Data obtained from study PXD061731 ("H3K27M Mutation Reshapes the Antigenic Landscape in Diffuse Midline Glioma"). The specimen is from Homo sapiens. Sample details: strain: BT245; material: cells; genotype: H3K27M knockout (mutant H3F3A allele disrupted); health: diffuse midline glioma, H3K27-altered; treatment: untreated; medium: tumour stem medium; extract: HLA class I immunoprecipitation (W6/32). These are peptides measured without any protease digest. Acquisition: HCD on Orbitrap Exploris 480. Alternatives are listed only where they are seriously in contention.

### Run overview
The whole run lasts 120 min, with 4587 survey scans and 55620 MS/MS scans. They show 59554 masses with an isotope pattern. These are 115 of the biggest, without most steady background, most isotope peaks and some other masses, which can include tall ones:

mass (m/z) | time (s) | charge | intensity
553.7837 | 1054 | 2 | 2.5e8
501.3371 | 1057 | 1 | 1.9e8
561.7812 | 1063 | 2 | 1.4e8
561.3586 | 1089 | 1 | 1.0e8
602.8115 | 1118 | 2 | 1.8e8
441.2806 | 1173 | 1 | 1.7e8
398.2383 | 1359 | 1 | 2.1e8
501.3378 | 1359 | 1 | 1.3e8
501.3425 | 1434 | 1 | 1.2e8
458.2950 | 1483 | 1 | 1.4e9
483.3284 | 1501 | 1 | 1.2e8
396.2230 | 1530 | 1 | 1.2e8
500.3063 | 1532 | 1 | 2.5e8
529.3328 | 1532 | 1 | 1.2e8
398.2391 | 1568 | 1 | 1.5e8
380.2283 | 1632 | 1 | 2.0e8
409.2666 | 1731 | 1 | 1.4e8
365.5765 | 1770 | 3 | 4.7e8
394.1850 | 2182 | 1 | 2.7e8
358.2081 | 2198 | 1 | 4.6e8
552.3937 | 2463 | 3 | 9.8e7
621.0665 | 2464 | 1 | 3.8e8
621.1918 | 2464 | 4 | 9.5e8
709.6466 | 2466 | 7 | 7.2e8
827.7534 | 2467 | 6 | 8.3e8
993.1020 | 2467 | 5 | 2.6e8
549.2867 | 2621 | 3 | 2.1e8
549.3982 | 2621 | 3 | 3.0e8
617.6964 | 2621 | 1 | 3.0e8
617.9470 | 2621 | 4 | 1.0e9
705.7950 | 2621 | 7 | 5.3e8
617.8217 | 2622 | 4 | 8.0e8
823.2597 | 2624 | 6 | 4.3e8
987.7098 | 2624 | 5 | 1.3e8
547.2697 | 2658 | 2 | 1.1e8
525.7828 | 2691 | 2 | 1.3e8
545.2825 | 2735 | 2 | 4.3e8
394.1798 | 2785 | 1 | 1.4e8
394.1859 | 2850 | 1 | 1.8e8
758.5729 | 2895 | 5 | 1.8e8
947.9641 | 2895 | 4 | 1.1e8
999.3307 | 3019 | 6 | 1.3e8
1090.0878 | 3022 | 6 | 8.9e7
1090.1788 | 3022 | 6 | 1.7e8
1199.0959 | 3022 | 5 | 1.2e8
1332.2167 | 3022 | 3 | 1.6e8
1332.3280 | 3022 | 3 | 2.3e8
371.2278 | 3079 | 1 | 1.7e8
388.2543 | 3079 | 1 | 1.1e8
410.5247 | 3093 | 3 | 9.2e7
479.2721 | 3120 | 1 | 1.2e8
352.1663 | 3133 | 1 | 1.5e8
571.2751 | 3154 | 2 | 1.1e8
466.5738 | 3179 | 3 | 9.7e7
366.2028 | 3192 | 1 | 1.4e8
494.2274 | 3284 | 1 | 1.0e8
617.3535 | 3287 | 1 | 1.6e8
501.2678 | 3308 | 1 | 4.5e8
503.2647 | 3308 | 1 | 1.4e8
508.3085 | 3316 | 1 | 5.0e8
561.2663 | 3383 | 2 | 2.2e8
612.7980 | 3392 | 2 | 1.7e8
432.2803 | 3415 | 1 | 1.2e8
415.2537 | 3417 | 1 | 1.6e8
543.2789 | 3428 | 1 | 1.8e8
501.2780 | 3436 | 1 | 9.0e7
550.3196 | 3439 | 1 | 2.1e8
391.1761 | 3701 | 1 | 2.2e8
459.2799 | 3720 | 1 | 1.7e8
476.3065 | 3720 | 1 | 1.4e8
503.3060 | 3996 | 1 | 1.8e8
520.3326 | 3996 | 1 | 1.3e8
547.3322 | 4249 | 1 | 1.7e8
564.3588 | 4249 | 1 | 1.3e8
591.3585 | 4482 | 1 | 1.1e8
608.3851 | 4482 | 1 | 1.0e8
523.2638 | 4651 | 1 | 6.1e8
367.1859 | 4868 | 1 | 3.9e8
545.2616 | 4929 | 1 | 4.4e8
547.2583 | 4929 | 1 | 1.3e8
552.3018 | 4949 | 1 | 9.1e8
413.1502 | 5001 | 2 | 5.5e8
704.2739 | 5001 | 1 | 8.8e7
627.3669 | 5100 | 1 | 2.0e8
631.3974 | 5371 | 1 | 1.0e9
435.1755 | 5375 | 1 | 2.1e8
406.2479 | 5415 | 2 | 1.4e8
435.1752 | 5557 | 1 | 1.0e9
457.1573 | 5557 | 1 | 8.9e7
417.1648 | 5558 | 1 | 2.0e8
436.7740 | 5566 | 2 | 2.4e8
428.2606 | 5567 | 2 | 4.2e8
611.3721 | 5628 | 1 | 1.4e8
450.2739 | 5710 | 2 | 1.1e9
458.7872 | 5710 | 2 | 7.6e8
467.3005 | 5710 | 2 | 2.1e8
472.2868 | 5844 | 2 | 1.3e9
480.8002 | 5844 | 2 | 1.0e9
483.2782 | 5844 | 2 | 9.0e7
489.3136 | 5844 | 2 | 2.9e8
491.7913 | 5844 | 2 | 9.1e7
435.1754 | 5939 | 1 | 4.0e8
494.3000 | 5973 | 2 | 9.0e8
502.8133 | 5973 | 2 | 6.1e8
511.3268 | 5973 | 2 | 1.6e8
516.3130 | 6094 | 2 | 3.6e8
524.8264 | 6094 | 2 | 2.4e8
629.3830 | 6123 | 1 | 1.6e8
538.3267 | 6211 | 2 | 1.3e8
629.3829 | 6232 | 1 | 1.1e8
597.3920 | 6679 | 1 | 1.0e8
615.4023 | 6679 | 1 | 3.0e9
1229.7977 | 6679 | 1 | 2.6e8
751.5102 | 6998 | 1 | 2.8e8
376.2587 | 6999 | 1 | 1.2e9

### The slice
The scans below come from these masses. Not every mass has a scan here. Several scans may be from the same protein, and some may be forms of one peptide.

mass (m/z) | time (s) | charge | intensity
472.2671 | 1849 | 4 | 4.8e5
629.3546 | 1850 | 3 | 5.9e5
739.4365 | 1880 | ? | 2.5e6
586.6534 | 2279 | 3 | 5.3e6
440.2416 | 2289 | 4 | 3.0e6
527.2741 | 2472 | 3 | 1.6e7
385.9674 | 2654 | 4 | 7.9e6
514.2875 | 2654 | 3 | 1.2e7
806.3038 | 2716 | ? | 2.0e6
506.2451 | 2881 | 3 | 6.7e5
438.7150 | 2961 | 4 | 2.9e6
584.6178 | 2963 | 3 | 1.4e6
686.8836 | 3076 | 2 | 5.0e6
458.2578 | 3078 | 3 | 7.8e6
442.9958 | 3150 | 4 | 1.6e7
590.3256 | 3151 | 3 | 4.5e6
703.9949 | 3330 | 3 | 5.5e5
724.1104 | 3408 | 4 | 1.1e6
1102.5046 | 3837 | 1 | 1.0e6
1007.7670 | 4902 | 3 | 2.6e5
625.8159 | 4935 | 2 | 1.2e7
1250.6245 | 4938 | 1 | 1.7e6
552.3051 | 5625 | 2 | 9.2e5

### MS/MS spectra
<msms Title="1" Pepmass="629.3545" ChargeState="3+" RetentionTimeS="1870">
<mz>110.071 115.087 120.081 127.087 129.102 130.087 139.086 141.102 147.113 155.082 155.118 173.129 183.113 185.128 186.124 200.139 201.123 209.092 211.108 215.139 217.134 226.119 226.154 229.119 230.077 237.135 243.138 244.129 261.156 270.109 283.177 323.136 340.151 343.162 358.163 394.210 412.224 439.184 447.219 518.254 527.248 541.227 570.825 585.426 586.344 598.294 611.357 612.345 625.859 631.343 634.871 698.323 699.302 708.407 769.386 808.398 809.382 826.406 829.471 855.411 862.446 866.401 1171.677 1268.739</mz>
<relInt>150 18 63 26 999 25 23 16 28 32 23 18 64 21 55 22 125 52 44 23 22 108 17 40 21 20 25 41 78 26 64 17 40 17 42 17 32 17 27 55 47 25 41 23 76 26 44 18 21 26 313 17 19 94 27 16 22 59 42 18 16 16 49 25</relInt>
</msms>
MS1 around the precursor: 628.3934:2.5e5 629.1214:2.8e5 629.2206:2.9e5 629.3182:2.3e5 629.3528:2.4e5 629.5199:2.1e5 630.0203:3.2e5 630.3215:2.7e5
Candidates, best first:
1. EVEIFPPEDKKAIRSK - very likely
Source protein: NADH dehydrogenase [ubiquinone] 1 alpha subcomplex assembly factor 4 (NDUFAF4, Q9P032)
Peak annotations:
imm(F): 120.081
y1-H2O: 129.102
y1-NH3: 130.087
y1: 147.113
a2: 201.123
b2-H2O: 211.108
b2: 229.119
b3-H2O: 340.151
b3: 358.163
PPED internal: 439.184
y10 2+: 586.344
y11 2+: 634.871
y12 2+: 708.407
y14 2+: 829.471
y10: 1171.677
y11: 1268.739

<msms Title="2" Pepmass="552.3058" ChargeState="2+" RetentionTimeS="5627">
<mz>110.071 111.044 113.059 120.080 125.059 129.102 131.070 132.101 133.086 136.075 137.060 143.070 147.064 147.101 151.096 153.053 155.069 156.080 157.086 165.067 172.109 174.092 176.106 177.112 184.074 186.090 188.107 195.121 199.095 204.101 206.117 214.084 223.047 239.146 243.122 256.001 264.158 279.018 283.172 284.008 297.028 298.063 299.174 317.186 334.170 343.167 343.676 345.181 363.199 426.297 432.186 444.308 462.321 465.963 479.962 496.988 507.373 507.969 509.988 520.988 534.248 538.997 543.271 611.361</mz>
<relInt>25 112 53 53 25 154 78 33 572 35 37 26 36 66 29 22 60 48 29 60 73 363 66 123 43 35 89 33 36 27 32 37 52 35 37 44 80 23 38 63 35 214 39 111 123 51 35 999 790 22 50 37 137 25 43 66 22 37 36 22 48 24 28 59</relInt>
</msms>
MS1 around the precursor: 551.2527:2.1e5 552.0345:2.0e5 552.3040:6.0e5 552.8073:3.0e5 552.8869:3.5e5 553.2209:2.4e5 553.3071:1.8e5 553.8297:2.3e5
Candidates, best first: no confident match

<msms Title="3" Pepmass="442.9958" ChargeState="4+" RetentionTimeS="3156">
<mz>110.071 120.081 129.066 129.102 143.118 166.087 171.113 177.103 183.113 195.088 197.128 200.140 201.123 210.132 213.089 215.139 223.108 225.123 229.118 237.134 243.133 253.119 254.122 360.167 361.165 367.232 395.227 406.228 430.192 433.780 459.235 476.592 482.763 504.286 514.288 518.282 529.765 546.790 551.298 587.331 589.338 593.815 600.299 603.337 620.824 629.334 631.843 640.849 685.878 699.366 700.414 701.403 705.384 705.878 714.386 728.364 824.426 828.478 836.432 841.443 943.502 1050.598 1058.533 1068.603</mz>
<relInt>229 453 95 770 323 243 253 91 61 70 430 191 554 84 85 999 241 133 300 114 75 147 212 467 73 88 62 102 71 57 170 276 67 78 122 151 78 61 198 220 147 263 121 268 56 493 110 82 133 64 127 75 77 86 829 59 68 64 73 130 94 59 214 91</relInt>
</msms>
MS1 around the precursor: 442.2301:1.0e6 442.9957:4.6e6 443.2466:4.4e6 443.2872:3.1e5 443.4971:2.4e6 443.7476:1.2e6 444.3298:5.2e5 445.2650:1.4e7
Candidates, best first:
1. VEIGLAKDDQLKVHGF - near certain
Source protein: Eukaryotic translation initiation factor 1 (EIF1, P41567)
Peak annotations:
imm(H): 110.071
imm(F): 120.081
IG-CO internal: 143.118
y1: 166.087
IG internal: 171.113
HG internal: 195.088
AK internal: 200.140
a2: 201.123
EI-CO internal: 215.139
y2: 223.108
EI-H2O internal: 225.123
b2: 229.118
VH internal: 237.134
EI internal: 243.133
y3: 360.167
y7-NH3 2+: 406.228
AKDD internal: 430.192
y4: 459.235
y13 3+: 476.592
y14 3+: 514.288
y9 2+: 529.765
y5: 587.331
y10 2+: 593.815
y11-NH3 2+: 620.824
y11 2+: 629.334
y12 2+: 685.878
y6: 700.414
y13-H2O 2+: 705.384
y13-NH3 2+: 705.878
y13 2+: 714.386
y7: 828.478
y8: 943.502
y9: 1058.533

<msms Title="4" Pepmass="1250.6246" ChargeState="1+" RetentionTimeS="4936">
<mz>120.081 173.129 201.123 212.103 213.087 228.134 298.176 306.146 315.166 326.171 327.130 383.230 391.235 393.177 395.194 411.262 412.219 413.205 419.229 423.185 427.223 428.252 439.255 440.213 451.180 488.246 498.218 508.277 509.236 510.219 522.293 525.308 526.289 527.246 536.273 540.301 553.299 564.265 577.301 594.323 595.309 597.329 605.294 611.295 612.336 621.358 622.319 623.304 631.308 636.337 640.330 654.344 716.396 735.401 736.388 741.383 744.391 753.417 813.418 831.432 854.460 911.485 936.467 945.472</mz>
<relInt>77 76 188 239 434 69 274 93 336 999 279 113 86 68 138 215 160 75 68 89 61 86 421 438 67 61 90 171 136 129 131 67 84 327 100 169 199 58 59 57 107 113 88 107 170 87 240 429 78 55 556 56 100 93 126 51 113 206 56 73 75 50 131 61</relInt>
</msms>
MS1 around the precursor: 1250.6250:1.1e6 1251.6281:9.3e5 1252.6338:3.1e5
Candidates, best first:
1. SLNPDIITGFSS - near certain
Source protein: NADH-ubiquinone oxidoreductase chain 4 (MT-ND4, P03905)
Peak annotations:
imm(F): 120.081
a2: 173.129
b2: 201.123
TGF internal: 306.146
b3: 315.166
PDI internal: 326.171
NPD internal: 327.130
TGFS internal: 393.177
b4: 412.219
ITGF internal: 419.229
PDII internal: 439.255
LNPD internal: 440.213
y5: 498.218
b5: 527.246
PDIIT internal: 540.301
PDIITG internal: 597.329
a6: 612.336
b6-H2O: 622.319
b6-NH3: 623.304
b6: 640.330
b7-H2O: 735.401
b7-NH3: 736.388
b7: 753.417
b8: 854.460
b9: 911.485
y9: 936.467

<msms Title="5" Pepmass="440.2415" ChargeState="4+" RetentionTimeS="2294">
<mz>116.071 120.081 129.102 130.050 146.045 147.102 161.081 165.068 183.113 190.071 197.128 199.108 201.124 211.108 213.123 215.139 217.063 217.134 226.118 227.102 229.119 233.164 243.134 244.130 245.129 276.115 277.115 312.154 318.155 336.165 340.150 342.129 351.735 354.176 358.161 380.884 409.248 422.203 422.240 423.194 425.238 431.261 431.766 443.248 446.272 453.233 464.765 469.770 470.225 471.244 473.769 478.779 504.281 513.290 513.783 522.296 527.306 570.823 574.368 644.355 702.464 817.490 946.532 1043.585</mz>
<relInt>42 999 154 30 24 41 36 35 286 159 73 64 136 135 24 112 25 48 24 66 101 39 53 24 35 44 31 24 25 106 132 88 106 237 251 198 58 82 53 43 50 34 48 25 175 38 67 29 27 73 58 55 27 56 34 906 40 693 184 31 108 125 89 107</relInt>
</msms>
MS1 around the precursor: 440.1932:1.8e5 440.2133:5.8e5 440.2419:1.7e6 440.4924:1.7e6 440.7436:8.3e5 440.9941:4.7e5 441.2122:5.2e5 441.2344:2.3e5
Compared with scan 1, the neutral mass is about 128.10 Da lighter. The peaks in common include that scan's b2 and b3. Moved by the same mass, divided by the ion's charge: scan 1's y10 to 1043.585 (y9 here), y10 2+ to 522.296 (y9 2+ here), y11 2+ to 570.823 (y10 2+ here), y12 2+ to 644.355 (y11 2+ here).
Candidates, best first:
1. EVEIFPPEDKKAIRS - near certain
Source protein: NADH dehydrogenase [ubiquinone] 1 alpha subcomplex assembly factor 4 (NDUFAF4, Q9P032)
Peak annotations:
imm(F): 120.081
PE-CO internal: 199.108
a2: 201.124
b2-H2O: 211.108
EI-CO internal: 215.139
FP-CO internal: 217.134
PE internal: 227.102
b2: 229.119
EI internal: 243.134
DK internal: 244.130
FP internal: 245.129
b3-H2O: 340.150
PED internal: 342.129
y6 2+: 351.735
b3: 358.161
y10 3+: 380.884
y7 2+: 409.248
a4: 443.248
y4: 446.272
b4-H2O: 453.233
y8-H2O 2+: 464.765
PEDK internal: 470.225
b4: 471.244
y8 2+: 473.769
y9-H2O 2+: 513.290
y9-NH3 2+: 513.783
y9 2+: 522.296
y10 2+: 570.823
y5: 574.368
y11 2+: 644.355
y6: 702.464
y7: 817.490
y8: 946.532
y9: 1043.585

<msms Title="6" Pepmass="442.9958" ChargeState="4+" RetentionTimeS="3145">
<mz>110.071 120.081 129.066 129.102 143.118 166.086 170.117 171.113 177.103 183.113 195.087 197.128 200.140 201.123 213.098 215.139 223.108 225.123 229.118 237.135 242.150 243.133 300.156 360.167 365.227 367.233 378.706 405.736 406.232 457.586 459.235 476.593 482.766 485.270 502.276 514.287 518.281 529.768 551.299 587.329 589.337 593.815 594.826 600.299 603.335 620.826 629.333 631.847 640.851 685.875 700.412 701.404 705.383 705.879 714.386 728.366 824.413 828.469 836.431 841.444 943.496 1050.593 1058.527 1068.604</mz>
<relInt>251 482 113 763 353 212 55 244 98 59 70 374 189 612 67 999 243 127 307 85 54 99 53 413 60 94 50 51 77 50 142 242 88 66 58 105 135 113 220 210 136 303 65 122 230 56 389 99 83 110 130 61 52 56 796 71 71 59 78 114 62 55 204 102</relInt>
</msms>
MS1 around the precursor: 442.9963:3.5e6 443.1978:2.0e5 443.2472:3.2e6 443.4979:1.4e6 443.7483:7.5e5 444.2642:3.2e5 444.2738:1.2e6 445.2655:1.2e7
The same precursor as scan 3 and at about the same time. Shared peaks include scan 3's y9, y9 2+, y10 2+, y11 2+, y12 2+, y13 2+, y13 3+ and y14 3+.
Candidates, best first:
1. VEIGLAKDDQLKVHGF - near certain
Source protein: Eukaryotic translation initiation factor 1 (EIF1, P41567)
Peak annotations:
imm(H): 110.071
imm(F): 120.081
IG-CO internal: 143.118
y1: 166.086
IG internal: 171.113
HG internal: 195.087
AK internal: 200.140
a2: 201.123
EI-CO internal: 215.139
y2: 223.108
EI-H2O internal: 225.123
b2: 229.118
VH internal: 237.135
QL internal: 242.150
EI internal: 243.133
EIG internal: 300.156
y3: 360.167
KVH internal: 365.227
y12 3+: 457.586
y4: 459.235
y13 3+: 476.593
DQLK internal: 485.270
y14 3+: 514.287
y9 2+: 529.768
y5: 587.329
y10 2+: 593.815
y11-NH3 2+: 620.826
y11 2+: 629.333
y12 2+: 685.875
y6: 700.412
y13-H2O 2+: 705.383
y13-NH3 2+: 705.879
y13 2+: 714.386
y7: 828.469
y8: 943.496
y9: 1058.527

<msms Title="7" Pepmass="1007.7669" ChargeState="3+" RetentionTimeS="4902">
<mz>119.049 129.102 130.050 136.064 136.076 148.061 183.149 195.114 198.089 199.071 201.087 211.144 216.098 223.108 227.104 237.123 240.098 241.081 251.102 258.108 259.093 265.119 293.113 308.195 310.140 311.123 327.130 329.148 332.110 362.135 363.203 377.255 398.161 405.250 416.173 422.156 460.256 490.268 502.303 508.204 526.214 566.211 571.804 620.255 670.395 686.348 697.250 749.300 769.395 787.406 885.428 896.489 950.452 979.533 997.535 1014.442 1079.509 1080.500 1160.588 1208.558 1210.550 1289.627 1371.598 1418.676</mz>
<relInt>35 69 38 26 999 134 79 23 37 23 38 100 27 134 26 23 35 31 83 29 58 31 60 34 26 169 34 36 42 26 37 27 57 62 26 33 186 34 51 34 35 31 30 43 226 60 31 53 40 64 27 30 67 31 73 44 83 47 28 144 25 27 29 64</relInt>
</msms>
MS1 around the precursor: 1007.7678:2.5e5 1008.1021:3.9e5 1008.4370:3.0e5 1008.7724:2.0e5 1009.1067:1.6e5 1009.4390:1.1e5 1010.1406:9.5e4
Candidates, best first: no peptide assigned

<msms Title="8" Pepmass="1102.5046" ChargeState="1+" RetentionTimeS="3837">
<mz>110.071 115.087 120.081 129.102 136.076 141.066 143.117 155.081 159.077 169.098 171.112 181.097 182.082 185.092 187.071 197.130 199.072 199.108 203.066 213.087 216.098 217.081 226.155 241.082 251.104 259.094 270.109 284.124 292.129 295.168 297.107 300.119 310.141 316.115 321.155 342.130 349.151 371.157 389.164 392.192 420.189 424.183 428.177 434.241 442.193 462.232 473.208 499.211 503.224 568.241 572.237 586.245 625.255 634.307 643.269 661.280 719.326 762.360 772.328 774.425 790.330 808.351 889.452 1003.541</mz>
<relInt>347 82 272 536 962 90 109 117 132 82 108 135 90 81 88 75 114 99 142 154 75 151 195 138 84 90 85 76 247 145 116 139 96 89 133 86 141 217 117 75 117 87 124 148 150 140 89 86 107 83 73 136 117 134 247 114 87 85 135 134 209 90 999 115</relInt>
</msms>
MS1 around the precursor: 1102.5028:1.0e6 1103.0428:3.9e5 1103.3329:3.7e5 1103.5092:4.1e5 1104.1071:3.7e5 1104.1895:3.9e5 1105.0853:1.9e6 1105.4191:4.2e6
Candidates, best first:
1. ASETAGSGFLY - near certain
Source protein: Ubiquitin carboxyl-terminal hydrolase 32 (USP32, Q8NFA0)
Peak annotations:
imm(F): 120.081
imm(Y): 136.076
b2: 159.077
y1: 182.082
AGS internal: 216.098
SGF internal: 292.129
y2: 295.168
GSGF internal: 349.151
b4: 389.164
b5-H2O: 442.193
b6-H2O: 499.211
b7-H2O: 586.245
b8-H2O: 643.269
b8: 661.280
b9-H2O: 790.330
b9: 808.351

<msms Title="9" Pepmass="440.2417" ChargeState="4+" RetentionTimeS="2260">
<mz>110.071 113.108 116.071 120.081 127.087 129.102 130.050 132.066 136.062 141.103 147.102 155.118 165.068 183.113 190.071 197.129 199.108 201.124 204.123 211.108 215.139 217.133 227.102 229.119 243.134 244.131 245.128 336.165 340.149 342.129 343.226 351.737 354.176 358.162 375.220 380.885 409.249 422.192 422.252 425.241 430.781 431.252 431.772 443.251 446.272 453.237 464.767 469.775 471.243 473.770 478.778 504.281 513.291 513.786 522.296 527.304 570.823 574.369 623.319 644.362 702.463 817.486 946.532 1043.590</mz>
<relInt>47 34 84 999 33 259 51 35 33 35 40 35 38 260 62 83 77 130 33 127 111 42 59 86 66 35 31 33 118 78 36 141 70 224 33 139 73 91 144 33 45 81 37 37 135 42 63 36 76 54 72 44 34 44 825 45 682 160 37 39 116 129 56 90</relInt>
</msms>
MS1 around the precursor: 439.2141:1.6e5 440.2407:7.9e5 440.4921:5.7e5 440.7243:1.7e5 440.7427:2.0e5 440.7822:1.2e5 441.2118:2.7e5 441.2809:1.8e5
Same precursor as scan 5. The peaks in common include scan 5's y7 2+, y8, y8 2+, y9, y9 2+, y10 2+, y10 3+ and y11 2+.
Candidates, best first:
1. EVEIFPPEDKKAIRS - near certain
Source protein: NADH dehydrogenase [ubiquinone] 1 alpha subcomplex assembly factor 4 (NDUFAF4, Q9P032)
Peak annotations:
imm(F): 120.081
PE-CO internal: 199.108
a2: 201.124
b2-H2O: 211.108
EI-CO internal: 215.139
PE internal: 227.102
b2: 229.119
EI internal: 243.134
DK internal: 244.131
y2-NH3: 245.128
b3-H2O: 340.149
PED internal: 342.129
y6-NH3 2+: 343.226
y6 2+: 351.737
b3: 358.162
y10 3+: 380.885
y7 2+: 409.249
a4: 443.251
y4: 446.272
b4-H2O: 453.237
y8-H2O 2+: 464.767
b4: 471.243
y8 2+: 473.770
y9-H2O 2+: 513.291
y9-NH3 2+: 513.786
y9 2+: 522.296
y10 2+: 570.823
y5: 574.369
y11 2+: 644.362
y6: 702.463
y7: 817.486
y8: 946.532
y9: 1043.590

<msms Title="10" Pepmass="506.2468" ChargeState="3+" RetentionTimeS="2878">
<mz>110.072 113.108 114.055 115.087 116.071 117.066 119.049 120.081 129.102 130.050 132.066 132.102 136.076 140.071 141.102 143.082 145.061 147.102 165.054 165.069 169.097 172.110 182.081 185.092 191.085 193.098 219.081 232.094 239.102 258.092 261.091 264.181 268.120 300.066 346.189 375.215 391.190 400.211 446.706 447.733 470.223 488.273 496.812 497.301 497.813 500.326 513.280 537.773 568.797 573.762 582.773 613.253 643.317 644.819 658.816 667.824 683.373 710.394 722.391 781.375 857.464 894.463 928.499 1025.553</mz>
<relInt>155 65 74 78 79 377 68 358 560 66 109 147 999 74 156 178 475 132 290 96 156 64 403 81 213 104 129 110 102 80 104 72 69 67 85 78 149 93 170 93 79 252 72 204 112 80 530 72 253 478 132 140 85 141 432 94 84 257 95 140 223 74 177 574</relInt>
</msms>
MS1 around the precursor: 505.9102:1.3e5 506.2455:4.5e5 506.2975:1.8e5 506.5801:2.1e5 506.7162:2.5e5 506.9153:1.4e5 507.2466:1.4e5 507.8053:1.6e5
Candidates, best first:
1. SGSMEPAFHRGDLL - near certain
Source protein: Signal peptidase complex catalytic subunit SEC11A (SEC11A, P67812) (or a close relative)
Peak annotations:
imm(H): 110.072
a2: 117.066
imm(F): 120.081
y1: 132.102
b2: 145.061
b3: 232.094
y9 2+: 513.280
y10-H2O 2+: 568.797
y11 2+: 643.317
y6: 710.394
y7: 857.464
y8: 928.499
y9: 1025.553

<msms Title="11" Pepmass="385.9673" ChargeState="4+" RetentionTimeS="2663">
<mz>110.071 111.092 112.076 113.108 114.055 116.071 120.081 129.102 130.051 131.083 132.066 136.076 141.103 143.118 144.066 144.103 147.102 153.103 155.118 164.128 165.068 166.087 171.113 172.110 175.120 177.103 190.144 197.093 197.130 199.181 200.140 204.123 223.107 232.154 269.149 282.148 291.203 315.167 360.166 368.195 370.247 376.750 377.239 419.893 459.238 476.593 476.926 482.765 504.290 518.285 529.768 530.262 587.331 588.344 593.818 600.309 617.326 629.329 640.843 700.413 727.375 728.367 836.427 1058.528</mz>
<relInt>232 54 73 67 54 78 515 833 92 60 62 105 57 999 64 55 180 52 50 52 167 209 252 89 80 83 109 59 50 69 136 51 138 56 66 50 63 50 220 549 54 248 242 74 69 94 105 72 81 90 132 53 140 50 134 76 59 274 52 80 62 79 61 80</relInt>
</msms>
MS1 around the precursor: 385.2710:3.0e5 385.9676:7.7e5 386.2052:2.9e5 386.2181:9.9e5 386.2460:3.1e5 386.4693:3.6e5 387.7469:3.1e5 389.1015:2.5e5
Relative to scan 3, this peptide measures about 228.11 Da lighter. The peaks in common include scan 3's y4, y5, y6, y9, y9 2+, y10 2+, y11 2+ and y13 3+.
Candidates, best first:
1. IGLAKDDQLKVHGF - near certain
Source protein: Eukaryotic translation initiation factor 1 (EIF1, P41567)
Peak annotations:
imm(H): 110.071
imm(F): 120.081
a2: 143.118
b2-H2O: 153.103
y1: 166.087
b2: 171.113
AK internal: 200.140
y2: 223.107
y8 3+: 315.167
y3: 360.166
QLK internal: 370.247
y11 3+: 419.893
y4: 459.238
y13 3+: 476.593
y13 3+ isotope: 476.926
y9 2+: 529.768
y5: 587.331
y10 2+: 593.818
y11 2+: 629.329
y6: 700.413
y9: 1058.528

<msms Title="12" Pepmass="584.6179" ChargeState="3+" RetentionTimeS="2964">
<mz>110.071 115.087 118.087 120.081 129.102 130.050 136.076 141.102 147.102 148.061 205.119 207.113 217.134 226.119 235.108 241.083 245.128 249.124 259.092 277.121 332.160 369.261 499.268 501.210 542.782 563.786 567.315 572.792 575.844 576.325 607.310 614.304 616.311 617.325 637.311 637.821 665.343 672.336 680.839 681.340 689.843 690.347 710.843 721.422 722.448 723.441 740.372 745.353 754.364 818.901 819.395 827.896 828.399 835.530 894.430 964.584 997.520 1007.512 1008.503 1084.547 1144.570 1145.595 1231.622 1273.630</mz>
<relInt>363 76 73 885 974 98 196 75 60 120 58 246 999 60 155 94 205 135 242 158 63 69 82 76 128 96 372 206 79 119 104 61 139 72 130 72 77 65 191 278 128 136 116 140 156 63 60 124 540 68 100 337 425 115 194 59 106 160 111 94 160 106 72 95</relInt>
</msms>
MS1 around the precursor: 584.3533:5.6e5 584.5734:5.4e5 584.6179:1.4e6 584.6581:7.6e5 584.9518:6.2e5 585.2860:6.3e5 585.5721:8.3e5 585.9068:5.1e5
Candidates, best first:
1. PFSFEHIREGKFEE - near certain
Source protein: V-type proton ATPase 116 kDa subunit a 1 (ATP6V0A1, Q93050)
Peak annotations:
imm(H): 110.071
imm(F): 120.081
y1-H2O: 130.050
y1: 148.061
FS-CO internal: 207.113
a2: 217.134
FS internal: 235.108
b2: 245.128
FE-CO internal: 249.124
y2-H2O: 259.092
FE internal: 277.121
b3: 332.160
SFEH internal: 501.210
y9-H2O 2+: 563.786
y9 2+: 572.792
y10 2+: 637.311
y11 2+: 710.843
y12-H2O 2+: 745.353
y12 2+: 754.364
y13-H2O 2+: 818.901
y13-NH3 2+: 819.395
y13 2+: 827.896
y13 2+ isotope: 828.399
y7: 894.430
y8: 1007.512
y9: 1144.570
y10: 1273.630

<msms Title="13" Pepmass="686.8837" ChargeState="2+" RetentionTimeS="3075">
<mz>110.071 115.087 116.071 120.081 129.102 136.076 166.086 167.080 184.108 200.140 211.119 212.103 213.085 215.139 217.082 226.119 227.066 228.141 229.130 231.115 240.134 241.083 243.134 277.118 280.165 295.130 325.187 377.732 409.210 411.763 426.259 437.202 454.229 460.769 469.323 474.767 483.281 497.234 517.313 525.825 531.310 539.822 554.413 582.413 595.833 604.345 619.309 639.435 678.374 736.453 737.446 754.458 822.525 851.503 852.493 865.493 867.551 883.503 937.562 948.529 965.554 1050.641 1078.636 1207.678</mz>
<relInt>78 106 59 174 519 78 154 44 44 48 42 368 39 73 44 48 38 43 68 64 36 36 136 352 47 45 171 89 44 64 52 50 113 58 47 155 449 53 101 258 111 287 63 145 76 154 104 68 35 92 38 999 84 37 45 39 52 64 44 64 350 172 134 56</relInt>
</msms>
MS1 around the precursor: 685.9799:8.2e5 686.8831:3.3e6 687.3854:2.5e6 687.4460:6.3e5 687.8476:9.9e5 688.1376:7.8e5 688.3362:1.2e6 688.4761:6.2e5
Candidates, best first:
1. ARKLIGDPNLEF - near certain
Source protein: GTP-binding nuclear protein Ran (RAN, P62826)
Peak annotations:
imm(F): 120.081
y1: 166.086
PN-CO internal: 184.108
b2-NH3: 211.119
PN internal: 212.103
LE-CO internal: 215.139
LE internal: 243.134
y2-H2O: 277.118
y2: 295.130
PNL internal: 325.187
b7 2+: 377.732
b8 2+: 426.259
PNLE internal: 454.229
b4: 469.323
b9-NH3 2+: 474.767
b9 2+: 483.281
b10-NH3 2+: 531.310
b10 2+: 539.822
a5: 554.413
b5: 582.413
b11-NH3 2+: 595.833
b11 2+: 604.345
y5: 619.309
b6: 639.435
p-NH3 2+: 678.374
b7-H2O: 736.453
b7: 754.458
b8: 851.503
a9: 937.562
b9-NH3: 948.529
b9: 965.554
a10: 1050.641
b10: 1078.636
b11: 1207.678

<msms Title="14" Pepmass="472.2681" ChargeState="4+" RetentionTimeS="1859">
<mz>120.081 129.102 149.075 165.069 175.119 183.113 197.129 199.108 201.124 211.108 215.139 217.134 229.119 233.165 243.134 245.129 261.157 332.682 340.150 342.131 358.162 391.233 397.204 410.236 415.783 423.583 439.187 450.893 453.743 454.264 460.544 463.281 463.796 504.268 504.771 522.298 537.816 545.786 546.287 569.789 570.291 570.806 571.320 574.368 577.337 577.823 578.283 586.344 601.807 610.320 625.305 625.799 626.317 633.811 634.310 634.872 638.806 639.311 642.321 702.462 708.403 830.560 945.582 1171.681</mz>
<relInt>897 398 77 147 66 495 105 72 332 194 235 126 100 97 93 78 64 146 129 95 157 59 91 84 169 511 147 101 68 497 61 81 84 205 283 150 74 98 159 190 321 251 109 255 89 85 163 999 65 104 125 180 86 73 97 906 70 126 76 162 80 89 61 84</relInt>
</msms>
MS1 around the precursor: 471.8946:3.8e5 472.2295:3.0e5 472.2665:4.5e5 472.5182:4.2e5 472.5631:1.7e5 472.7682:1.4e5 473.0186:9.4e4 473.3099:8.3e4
The same neutral mass as scan 1, at another charge and at about the same time. Recurring here: scan 1's b2, b3, y10, y10 2+, y11 2+ and y12 2+.
Candidates, best first:
1. EVEIFPPEDKKAIRSK - near certain
Source protein: NADH dehydrogenase [ubiquinone] 1 alpha subcomplex assembly factor 4 (NDUFAF4, Q9P032)
Peak annotations:
imm(F): 120.081
y1-H2O: 129.102
a2: 201.124
b2-H2O: 211.108
EI-CO internal: 215.139
FP-CO internal: 217.134
b2: 229.119
EI internal: 243.134
FP internal: 245.129
b3-H2O: 340.150
PED internal: 342.131
b3: 358.162
y10 3+: 391.233
y7 2+: 415.783
y11 3+: 423.583
y9 2+: 537.816
y5: 574.368
y10-H2O 2+: 577.337
y10 2+: 586.344
y11 2+: 634.872
y6: 702.462
y12 2+: 708.403
y7: 830.560
y8: 945.582
y10: 1171.681

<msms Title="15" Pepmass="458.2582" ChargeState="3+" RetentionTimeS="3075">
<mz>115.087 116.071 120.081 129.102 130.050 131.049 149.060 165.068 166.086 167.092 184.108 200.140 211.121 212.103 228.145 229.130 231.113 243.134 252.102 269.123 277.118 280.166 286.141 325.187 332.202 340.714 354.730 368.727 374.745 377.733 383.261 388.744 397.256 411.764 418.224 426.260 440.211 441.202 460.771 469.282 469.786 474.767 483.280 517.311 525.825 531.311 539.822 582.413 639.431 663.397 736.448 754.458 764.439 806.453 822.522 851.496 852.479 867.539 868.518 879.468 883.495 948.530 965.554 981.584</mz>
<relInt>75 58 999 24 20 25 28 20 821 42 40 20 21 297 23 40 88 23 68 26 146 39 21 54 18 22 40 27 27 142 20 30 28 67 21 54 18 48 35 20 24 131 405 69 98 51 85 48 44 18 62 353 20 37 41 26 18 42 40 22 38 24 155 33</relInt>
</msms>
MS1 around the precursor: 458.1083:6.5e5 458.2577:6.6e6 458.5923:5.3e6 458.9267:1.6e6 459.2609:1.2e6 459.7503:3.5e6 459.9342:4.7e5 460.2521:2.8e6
Same neutral mass as scan 13, at another charge and at about the same time. Shared peaks include scan 13's b6, b7, b7 2+, b8 2+, b9, b9 2+, b10 2+ and y1.
Candidates, best first:
1. ARKLIGDPNLEF - near certain
Source protein: GTP-binding nuclear protein Ran (RAN, P62826)
Peak annotations:
imm(F): 120.081
y1: 166.086
PN-CO internal: 184.108
b2-NH3: 211.121
PN internal: 212.103
b2: 228.145
LE internal: 243.134
y2-H2O: 277.118
IGD internal: 286.141
PNL internal: 325.187
b7-H2O 2+: 368.727
b7 2+: 377.733
b8 2+: 426.260
DPNL internal: 440.211
b9-NH3 2+: 474.767
b9 2+: 483.280
b10-NH3 2+: 531.311
b10 2+: 539.822
b5: 582.413
b6: 639.431
b7-H2O: 736.448
b7: 754.458
b9-NH3: 948.530
b9: 965.554

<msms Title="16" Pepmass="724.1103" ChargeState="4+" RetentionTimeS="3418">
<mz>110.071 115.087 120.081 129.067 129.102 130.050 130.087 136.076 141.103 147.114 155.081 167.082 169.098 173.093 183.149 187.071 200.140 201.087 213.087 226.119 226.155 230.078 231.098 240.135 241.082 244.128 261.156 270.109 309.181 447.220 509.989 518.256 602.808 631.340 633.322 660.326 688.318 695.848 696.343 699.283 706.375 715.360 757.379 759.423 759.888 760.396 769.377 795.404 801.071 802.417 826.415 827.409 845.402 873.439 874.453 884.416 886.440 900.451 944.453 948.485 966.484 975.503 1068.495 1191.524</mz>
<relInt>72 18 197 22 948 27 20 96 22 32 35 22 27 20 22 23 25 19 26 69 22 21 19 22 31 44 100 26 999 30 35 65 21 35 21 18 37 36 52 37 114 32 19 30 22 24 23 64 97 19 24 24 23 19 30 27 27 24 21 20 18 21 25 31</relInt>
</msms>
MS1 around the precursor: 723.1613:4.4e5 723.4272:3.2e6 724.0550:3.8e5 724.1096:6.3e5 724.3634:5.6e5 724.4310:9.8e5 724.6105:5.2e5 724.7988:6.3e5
Candidates, best first: unassigned

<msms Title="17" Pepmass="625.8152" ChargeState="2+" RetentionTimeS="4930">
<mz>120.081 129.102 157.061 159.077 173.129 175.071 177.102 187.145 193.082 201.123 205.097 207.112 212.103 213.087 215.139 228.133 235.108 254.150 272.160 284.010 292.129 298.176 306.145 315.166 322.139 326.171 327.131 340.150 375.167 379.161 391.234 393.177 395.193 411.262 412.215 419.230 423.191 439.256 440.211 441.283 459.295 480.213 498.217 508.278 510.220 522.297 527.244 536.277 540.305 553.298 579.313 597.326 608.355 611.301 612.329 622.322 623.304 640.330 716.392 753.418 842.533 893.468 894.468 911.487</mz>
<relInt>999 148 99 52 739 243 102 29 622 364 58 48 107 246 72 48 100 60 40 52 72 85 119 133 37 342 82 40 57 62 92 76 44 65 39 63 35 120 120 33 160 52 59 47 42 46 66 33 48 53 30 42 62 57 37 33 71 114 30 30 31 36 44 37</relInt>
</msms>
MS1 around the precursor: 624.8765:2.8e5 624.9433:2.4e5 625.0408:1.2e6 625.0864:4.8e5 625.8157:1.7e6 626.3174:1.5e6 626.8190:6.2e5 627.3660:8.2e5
The same neutral mass as scan 4, at another charge and at about the same time. Recurring here: scan 4's b2, b3, b4, b5, b6, b7, b9 and y5.
Candidates, best first:
1. SLNPDIITGFSS - near certain
Source protein: NADH-ubiquinone oxidoreductase chain 4 (MT-ND4, P03905)
Peak annotations:
imm(F): 120.081
TG internal: 159.077
a2: 173.129
y2-H2O: 175.071
GF-CO internal: 177.102
IT-CO internal: 187.145
y2: 193.082
b2: 201.123
GF internal: 205.097
FS-CO internal: 207.112
NP internal: 212.103
PD internal: 213.087
IT internal: 215.139
LN internal: 228.133
FS internal: 235.108
ITG-H2O internal: 254.150
ITG internal: 272.160
GFS internal: 292.129
TGF internal: 306.145
b3: 315.166
y3-H2O: 322.139
PDI internal: 326.171
NPD internal: 327.131
y3: 340.150
y4-H2O: 379.161
TGFS internal: 393.177
b4-NH3: 395.193
b4: 412.215
ITGF internal: 419.230
PDII internal: 439.256
LNPD internal: 440.211
y5-H2O: 480.213
y5: 498.217
b5-NH3: 510.220
b5: 527.244
PDIIT internal: 540.305
PDIITG internal: 597.326
y6: 611.301
b6-H2O: 622.322
b6-NH3: 623.304
b6: 640.330
b7: 753.418
b9-H2O: 893.468
b9-NH3: 894.468
b9: 911.487

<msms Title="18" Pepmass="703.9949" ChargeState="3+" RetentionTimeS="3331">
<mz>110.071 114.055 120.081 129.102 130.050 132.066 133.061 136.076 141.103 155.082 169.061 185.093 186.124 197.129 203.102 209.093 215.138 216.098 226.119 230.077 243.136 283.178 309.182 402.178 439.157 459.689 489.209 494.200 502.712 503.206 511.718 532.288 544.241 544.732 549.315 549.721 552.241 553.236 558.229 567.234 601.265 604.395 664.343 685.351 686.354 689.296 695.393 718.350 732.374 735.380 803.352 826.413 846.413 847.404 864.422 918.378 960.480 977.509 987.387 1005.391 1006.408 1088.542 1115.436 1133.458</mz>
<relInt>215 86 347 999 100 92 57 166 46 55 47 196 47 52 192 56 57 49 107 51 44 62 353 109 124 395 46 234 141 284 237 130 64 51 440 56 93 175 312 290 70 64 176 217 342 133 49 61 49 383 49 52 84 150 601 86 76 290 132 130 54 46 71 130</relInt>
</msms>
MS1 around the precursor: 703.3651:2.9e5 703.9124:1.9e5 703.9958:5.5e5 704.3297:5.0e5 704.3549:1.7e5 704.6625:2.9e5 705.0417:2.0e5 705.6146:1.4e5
Candidates, best first:
1. [Acetyl]-SGDHLHNDSQIEADFRLN - near certain
Source protein: DNA topoisomerase 1 (TOP1, P11387)
Peak annotations:
imm(H): 110.071
imm(F): 120.081
b1: 130.050
y1: 133.061
b2-H2O: 169.061
IE-CO internal: 215.138
SQ internal: 216.098
ND internal: 230.077
IE internal: 243.136
b7 2+: 402.178
b4: 439.157
b8 2+: 459.689
b9-H2O 2+: 494.200
b9 2+: 503.206
y4-NH3: 532.288
y4: 549.315
b5: 552.241
b10-H2O 2+: 558.229
b10 2+: 567.234
y5: 664.343
b6: 689.296
y6-NH3: 718.350
y6: 735.380
b7: 803.352
y7-H2O: 846.413
y7-NH3: 847.404
y7: 864.422
b8: 918.378
y8-NH3: 960.480
y8: 977.509
b9-H2O: 987.387
y9-NH3: 1088.542
b10: 1133.458

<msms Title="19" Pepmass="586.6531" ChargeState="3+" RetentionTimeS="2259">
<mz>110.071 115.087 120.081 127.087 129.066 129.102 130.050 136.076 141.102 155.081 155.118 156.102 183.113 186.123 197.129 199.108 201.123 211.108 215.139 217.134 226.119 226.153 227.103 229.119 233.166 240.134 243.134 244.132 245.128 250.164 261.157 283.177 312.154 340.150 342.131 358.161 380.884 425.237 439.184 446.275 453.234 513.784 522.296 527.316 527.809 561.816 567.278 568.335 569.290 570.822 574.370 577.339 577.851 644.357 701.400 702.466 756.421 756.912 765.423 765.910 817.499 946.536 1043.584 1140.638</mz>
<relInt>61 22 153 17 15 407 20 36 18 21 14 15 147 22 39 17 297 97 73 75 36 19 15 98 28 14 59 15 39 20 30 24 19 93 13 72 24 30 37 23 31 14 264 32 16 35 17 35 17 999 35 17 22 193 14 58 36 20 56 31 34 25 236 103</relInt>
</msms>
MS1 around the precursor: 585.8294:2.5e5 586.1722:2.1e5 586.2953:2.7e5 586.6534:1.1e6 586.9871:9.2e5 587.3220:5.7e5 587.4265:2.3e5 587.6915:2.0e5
Same neutral mass as scan 9, at another charge and at about the same time. Recurring here: scan 9's y4, y5, y6, y8, y9, y9 2+, y10 2+ and y11 2+.
Candidates, best first:
1. EVEIFPPEDKKAIRS - near certain
Source protein: NADH dehydrogenase [ubiquinone] 1 alpha subcomplex assembly factor 4 (NDUFAF4, Q9P032)
Peak annotations:
imm(F): 120.081
PE-CO internal: 199.108
a2: 201.123
b2-H2O: 211.108
EI-CO internal: 215.139
FP-CO internal: 217.134
PE internal: 227.103
b2: 229.119
EI internal: 243.134
FP internal: 245.128
b3-H2O: 340.150
PED internal: 342.131
b3: 358.161
PPED internal: 439.184
y4: 446.275
b4-H2O: 453.234
y9-NH3 2+: 513.784
y9 2+: 522.296
y10-H2O 2+: 561.816
PPEDK internal: 567.278
y10 2+: 570.822
y5: 574.370
y11 2+: 644.357
y6: 702.466
y13-H2O 2+: 756.421
y13-NH3 2+: 756.912
y13 2+: 765.423
y8: 946.536
y9: 1043.584
y10: 1140.638

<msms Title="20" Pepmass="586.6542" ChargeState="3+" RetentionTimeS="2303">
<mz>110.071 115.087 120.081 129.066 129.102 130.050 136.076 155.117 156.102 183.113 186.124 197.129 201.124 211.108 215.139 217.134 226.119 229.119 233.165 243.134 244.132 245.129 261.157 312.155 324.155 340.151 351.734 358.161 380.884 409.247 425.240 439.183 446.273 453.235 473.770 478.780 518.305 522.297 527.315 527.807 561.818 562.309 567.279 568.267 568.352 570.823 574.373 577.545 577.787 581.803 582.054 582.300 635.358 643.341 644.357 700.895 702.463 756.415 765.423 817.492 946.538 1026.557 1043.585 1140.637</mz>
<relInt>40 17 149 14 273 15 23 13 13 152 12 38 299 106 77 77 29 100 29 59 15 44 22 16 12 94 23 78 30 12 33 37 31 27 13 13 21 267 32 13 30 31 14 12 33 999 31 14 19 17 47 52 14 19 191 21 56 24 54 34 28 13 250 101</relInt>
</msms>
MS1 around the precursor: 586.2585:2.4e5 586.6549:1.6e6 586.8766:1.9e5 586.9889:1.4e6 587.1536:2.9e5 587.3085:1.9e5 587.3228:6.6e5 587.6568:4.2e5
The same neutral mass as scan 9, in a different charge state. The peaks in common include that scan's y7, y7 2+, y8, y8 2+, y9, y9 2+, y10 2+ and y11 2+.
Candidates, best first:
1. EVEIFPPEDKKAIRS - near certain
Source protein: NADH dehydrogenase [ubiquinone] 1 alpha subcomplex assembly factor 4 (NDUFAF4, Q9P032)
Peak annotations:
imm(F): 120.081
a2: 201.124
b2-H2O: 211.108
EI-CO internal: 215.139
FP-CO internal: 217.134
b2: 229.119
EI internal: 243.134
DK internal: 244.132
FP internal: 245.129
PPE internal: 324.155
b3-H2O: 340.151
y6 2+: 351.734
b3: 358.161
y7 2+: 409.247
PPED internal: 439.183
y4: 446.273
b4-H2O: 453.235
y8 2+: 473.770
y9 2+: 522.297
y10-H2O 2+: 561.818
y10-NH3 2+: 562.309
PPEDK internal: 567.279
y10 2+: 570.823
y5: 574.373
y11-H2O 2+: 635.358
y11 2+: 644.357
y12 2+: 700.895
y6: 702.463
y13-H2O 2+: 756.415
y13 2+: 765.423
y7: 817.492
y8: 946.538
y9-NH3: 1026.557
y9: 1043.585
y10: 1140.637

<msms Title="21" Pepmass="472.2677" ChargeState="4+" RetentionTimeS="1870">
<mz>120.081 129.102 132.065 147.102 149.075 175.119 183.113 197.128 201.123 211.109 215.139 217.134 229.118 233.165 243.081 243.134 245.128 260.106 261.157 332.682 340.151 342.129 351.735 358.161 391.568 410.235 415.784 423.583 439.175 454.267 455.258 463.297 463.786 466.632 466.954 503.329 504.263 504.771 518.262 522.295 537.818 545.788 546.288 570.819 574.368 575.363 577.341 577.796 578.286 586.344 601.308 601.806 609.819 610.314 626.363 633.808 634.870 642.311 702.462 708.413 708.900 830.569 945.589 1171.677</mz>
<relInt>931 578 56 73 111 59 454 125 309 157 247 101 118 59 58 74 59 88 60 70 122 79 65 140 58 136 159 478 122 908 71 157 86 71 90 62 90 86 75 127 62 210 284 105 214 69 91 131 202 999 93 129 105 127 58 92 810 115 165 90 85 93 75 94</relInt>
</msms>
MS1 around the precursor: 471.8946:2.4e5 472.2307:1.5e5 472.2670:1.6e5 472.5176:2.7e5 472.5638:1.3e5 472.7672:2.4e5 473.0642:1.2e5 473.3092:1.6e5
The same neutral mass as scan 1, in a different charge state and at about the same time. Recurring here: that scan's b2, b3, y10, y10 2+ and y11 2+.
Candidates, best first:
1. EVEIFPPEDKKAIRSK - near certain
Source protein: NADH dehydrogenase [ubiquinone] 1 alpha subcomplex assembly factor 4 (NDUFAF4, Q9P032)
Peak annotations:
imm(F): 120.081
y1-H2O: 129.102
a2: 201.123
b2-H2O: 211.109
EI-CO internal: 215.139
FP-CO internal: 217.134
b2: 229.118
EI internal: 243.134
FP internal: 245.128
b3-H2O: 340.151
PED internal: 342.129
y6 2+: 351.735
b3: 358.161
y7 2+: 415.784
y11 3+: 423.583
y4: 503.329
y9 2+: 537.818
y5: 574.368
y10-H2O 2+: 577.341
y10 2+: 586.344
y11-NH3 2+: 626.363
y11 2+: 634.870
y6: 702.462
y8: 945.589
y10: 1171.677

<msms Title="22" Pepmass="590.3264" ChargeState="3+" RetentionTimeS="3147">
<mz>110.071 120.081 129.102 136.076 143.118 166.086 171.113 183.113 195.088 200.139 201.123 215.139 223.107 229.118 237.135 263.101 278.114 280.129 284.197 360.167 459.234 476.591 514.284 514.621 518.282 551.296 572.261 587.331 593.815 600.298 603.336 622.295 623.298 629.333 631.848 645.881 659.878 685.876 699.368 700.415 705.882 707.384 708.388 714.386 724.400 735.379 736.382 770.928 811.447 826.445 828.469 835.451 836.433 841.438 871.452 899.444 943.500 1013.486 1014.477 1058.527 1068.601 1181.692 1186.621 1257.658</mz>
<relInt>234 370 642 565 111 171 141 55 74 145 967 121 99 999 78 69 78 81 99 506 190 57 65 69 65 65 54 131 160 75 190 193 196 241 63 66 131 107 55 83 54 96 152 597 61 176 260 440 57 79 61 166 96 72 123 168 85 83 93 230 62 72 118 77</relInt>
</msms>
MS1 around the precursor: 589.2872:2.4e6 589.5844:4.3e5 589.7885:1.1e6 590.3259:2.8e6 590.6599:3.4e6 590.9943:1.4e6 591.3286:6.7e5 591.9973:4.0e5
Same neutral mass as scan 3, in a different charge state and at about the same time. The peaks in common include scan 3's y8, y9, y10 2+, y11 2+, y12 2+, y13 2+, y13 3+ and y14 3+.
Candidates, best first:
1. VEIGLAKDDQLKVHGF - near certain
Source protein: Eukaryotic translation initiation factor 1 (EIF1, P41567)
Peak annotations:
imm(H): 110.071
imm(F): 120.081
IG-CO internal: 143.118
y1: 166.086
IG internal: 171.113
HG internal: 195.088
AK internal: 200.139
a2: 201.123
y2: 223.107
b2: 229.118
VH internal: 237.135
IGL internal: 284.197
y3: 360.167
y4: 459.234
y13 3+: 476.591
y14 3+: 514.284
y14 3+ isotope: 514.621
y5: 587.331
y10 2+: 593.815
y11 2+: 629.333
y12 2+: 685.876
y6: 700.415
y13 2+: 714.386
y14 2+: 770.928
y7-NH3: 811.447
y15-H2O 2+: 826.445
y7: 828.469
y15 2+: 835.451
y8: 943.500
y9: 1058.527
y10: 1186.621
y11: 1257.658

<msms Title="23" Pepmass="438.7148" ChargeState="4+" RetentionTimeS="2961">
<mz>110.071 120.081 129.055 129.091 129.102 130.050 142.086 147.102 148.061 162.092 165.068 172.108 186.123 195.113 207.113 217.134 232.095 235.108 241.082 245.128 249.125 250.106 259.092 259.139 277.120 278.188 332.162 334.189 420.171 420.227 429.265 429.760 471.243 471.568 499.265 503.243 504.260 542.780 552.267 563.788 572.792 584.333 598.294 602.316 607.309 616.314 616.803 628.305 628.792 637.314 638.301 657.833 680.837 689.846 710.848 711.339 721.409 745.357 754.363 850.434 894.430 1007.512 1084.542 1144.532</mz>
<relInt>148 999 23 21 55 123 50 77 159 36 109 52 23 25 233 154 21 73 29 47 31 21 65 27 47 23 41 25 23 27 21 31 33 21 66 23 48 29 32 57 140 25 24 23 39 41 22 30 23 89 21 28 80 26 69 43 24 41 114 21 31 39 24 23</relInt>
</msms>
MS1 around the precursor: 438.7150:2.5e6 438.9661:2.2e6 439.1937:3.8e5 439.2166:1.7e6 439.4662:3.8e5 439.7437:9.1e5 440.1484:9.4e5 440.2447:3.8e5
The same neutral mass as scan 12, at another charge and at about the same time. Shared peaks include that scan's b3, y1, y7, y8, y9 2+, y10 2+, y11 2+ and y12 2+.
Candidates, best first:
1. PFSFEHIREGKFEE - near certain
Source protein: V-type proton ATPase 116 kDa subunit a 1 (ATP6V0A1, Q93050)
Peak annotations:
imm(H): 110.071
imm(F): 120.081
y1-H2O: 130.050
y1: 148.061
GK internal: 186.123
FS-CO internal: 207.113
a2: 217.134
FS internal: 235.108
b2: 245.128
FE-CO internal: 249.125
y2-H2O: 259.092
FE internal: 277.120
b3: 332.162
y12 3+: 503.243
y8 2+: 504.260
y4: 552.267
y9-H2O 2+: 563.788
y9 2+: 572.792
y10-H2O 2+: 628.305
y10-NH3 2+: 628.792
y10 2+: 637.314
y11 2+: 710.848
y12-H2O 2+: 745.357
y12 2+: 754.363
y7: 894.430
y8: 1007.512

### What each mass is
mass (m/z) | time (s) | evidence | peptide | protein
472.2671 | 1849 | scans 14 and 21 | EVEIFPPEDKKAIRSK | NDUFAF4
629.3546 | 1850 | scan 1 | EVEIFPPEDKKAIRSK | NDUFAF4
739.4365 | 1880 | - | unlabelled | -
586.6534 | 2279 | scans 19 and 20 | EVEIFPPEDKKAIRS | NDUFAF4
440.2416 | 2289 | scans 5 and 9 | EVEIFPPEDKKAIRS | NDUFAF4
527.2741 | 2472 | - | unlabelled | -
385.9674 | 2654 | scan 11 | IGLAKDDQLKVHGF | EIF1
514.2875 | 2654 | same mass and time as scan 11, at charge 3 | IGLAKDDQLKVHGF | EIF1
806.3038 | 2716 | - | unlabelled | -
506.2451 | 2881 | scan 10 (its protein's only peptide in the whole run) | SGSMEPAFHRGDLL | SEC11A (or a close relative) (rests on one peptide)
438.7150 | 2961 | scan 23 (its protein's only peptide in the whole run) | PFSFEHIREGKFEE | ATP6V0A1 (rests on one peptide)
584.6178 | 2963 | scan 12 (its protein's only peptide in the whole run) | PFSFEHIREGKFEE | ATP6V0A1 (rests on one peptide)
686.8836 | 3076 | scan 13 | ARKLIGDPNLEF | RAN
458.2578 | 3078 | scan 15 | ARKLIGDPNLEF | RAN
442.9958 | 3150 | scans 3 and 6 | VEIGLAKDDQLKVHGF | EIF1
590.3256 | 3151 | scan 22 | VEIGLAKDDQLKVHGF | EIF1
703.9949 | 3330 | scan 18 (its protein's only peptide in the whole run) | [Acetyl]-SGDHLHNDSQIEADFRLN | TOP1 (rests on one peptide)
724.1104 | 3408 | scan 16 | unlabelled | -
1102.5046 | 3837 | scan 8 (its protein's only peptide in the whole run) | ASETAGSGFLY | USP32 (rests on one peptide)
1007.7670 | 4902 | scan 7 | unlabelled | -
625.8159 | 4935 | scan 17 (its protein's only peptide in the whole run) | SLNPDIITGFSS | MT-ND4 (rests on one peptide)
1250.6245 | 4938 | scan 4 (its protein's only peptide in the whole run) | SLNPDIITGFSS | MT-ND4 (rests on one peptide)
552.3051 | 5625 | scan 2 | unlabelled | -

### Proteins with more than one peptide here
- Scans 1, 5, 9, 14, 19, 20 and 21: 2 peptides of NADH dehydrogenase [ubiquinone] 1 alpha subcomplex assembly factor 4 (NDUFAF4, Q9P032). These scans cover residues 160-175 of its 175 residues.
- Scans 3, 6, 11 and 22: 2 peptides of Eukaryotic translation initiation factor 1 (EIF1, P41567). These scans cover residues 98-113 of its 113 residues.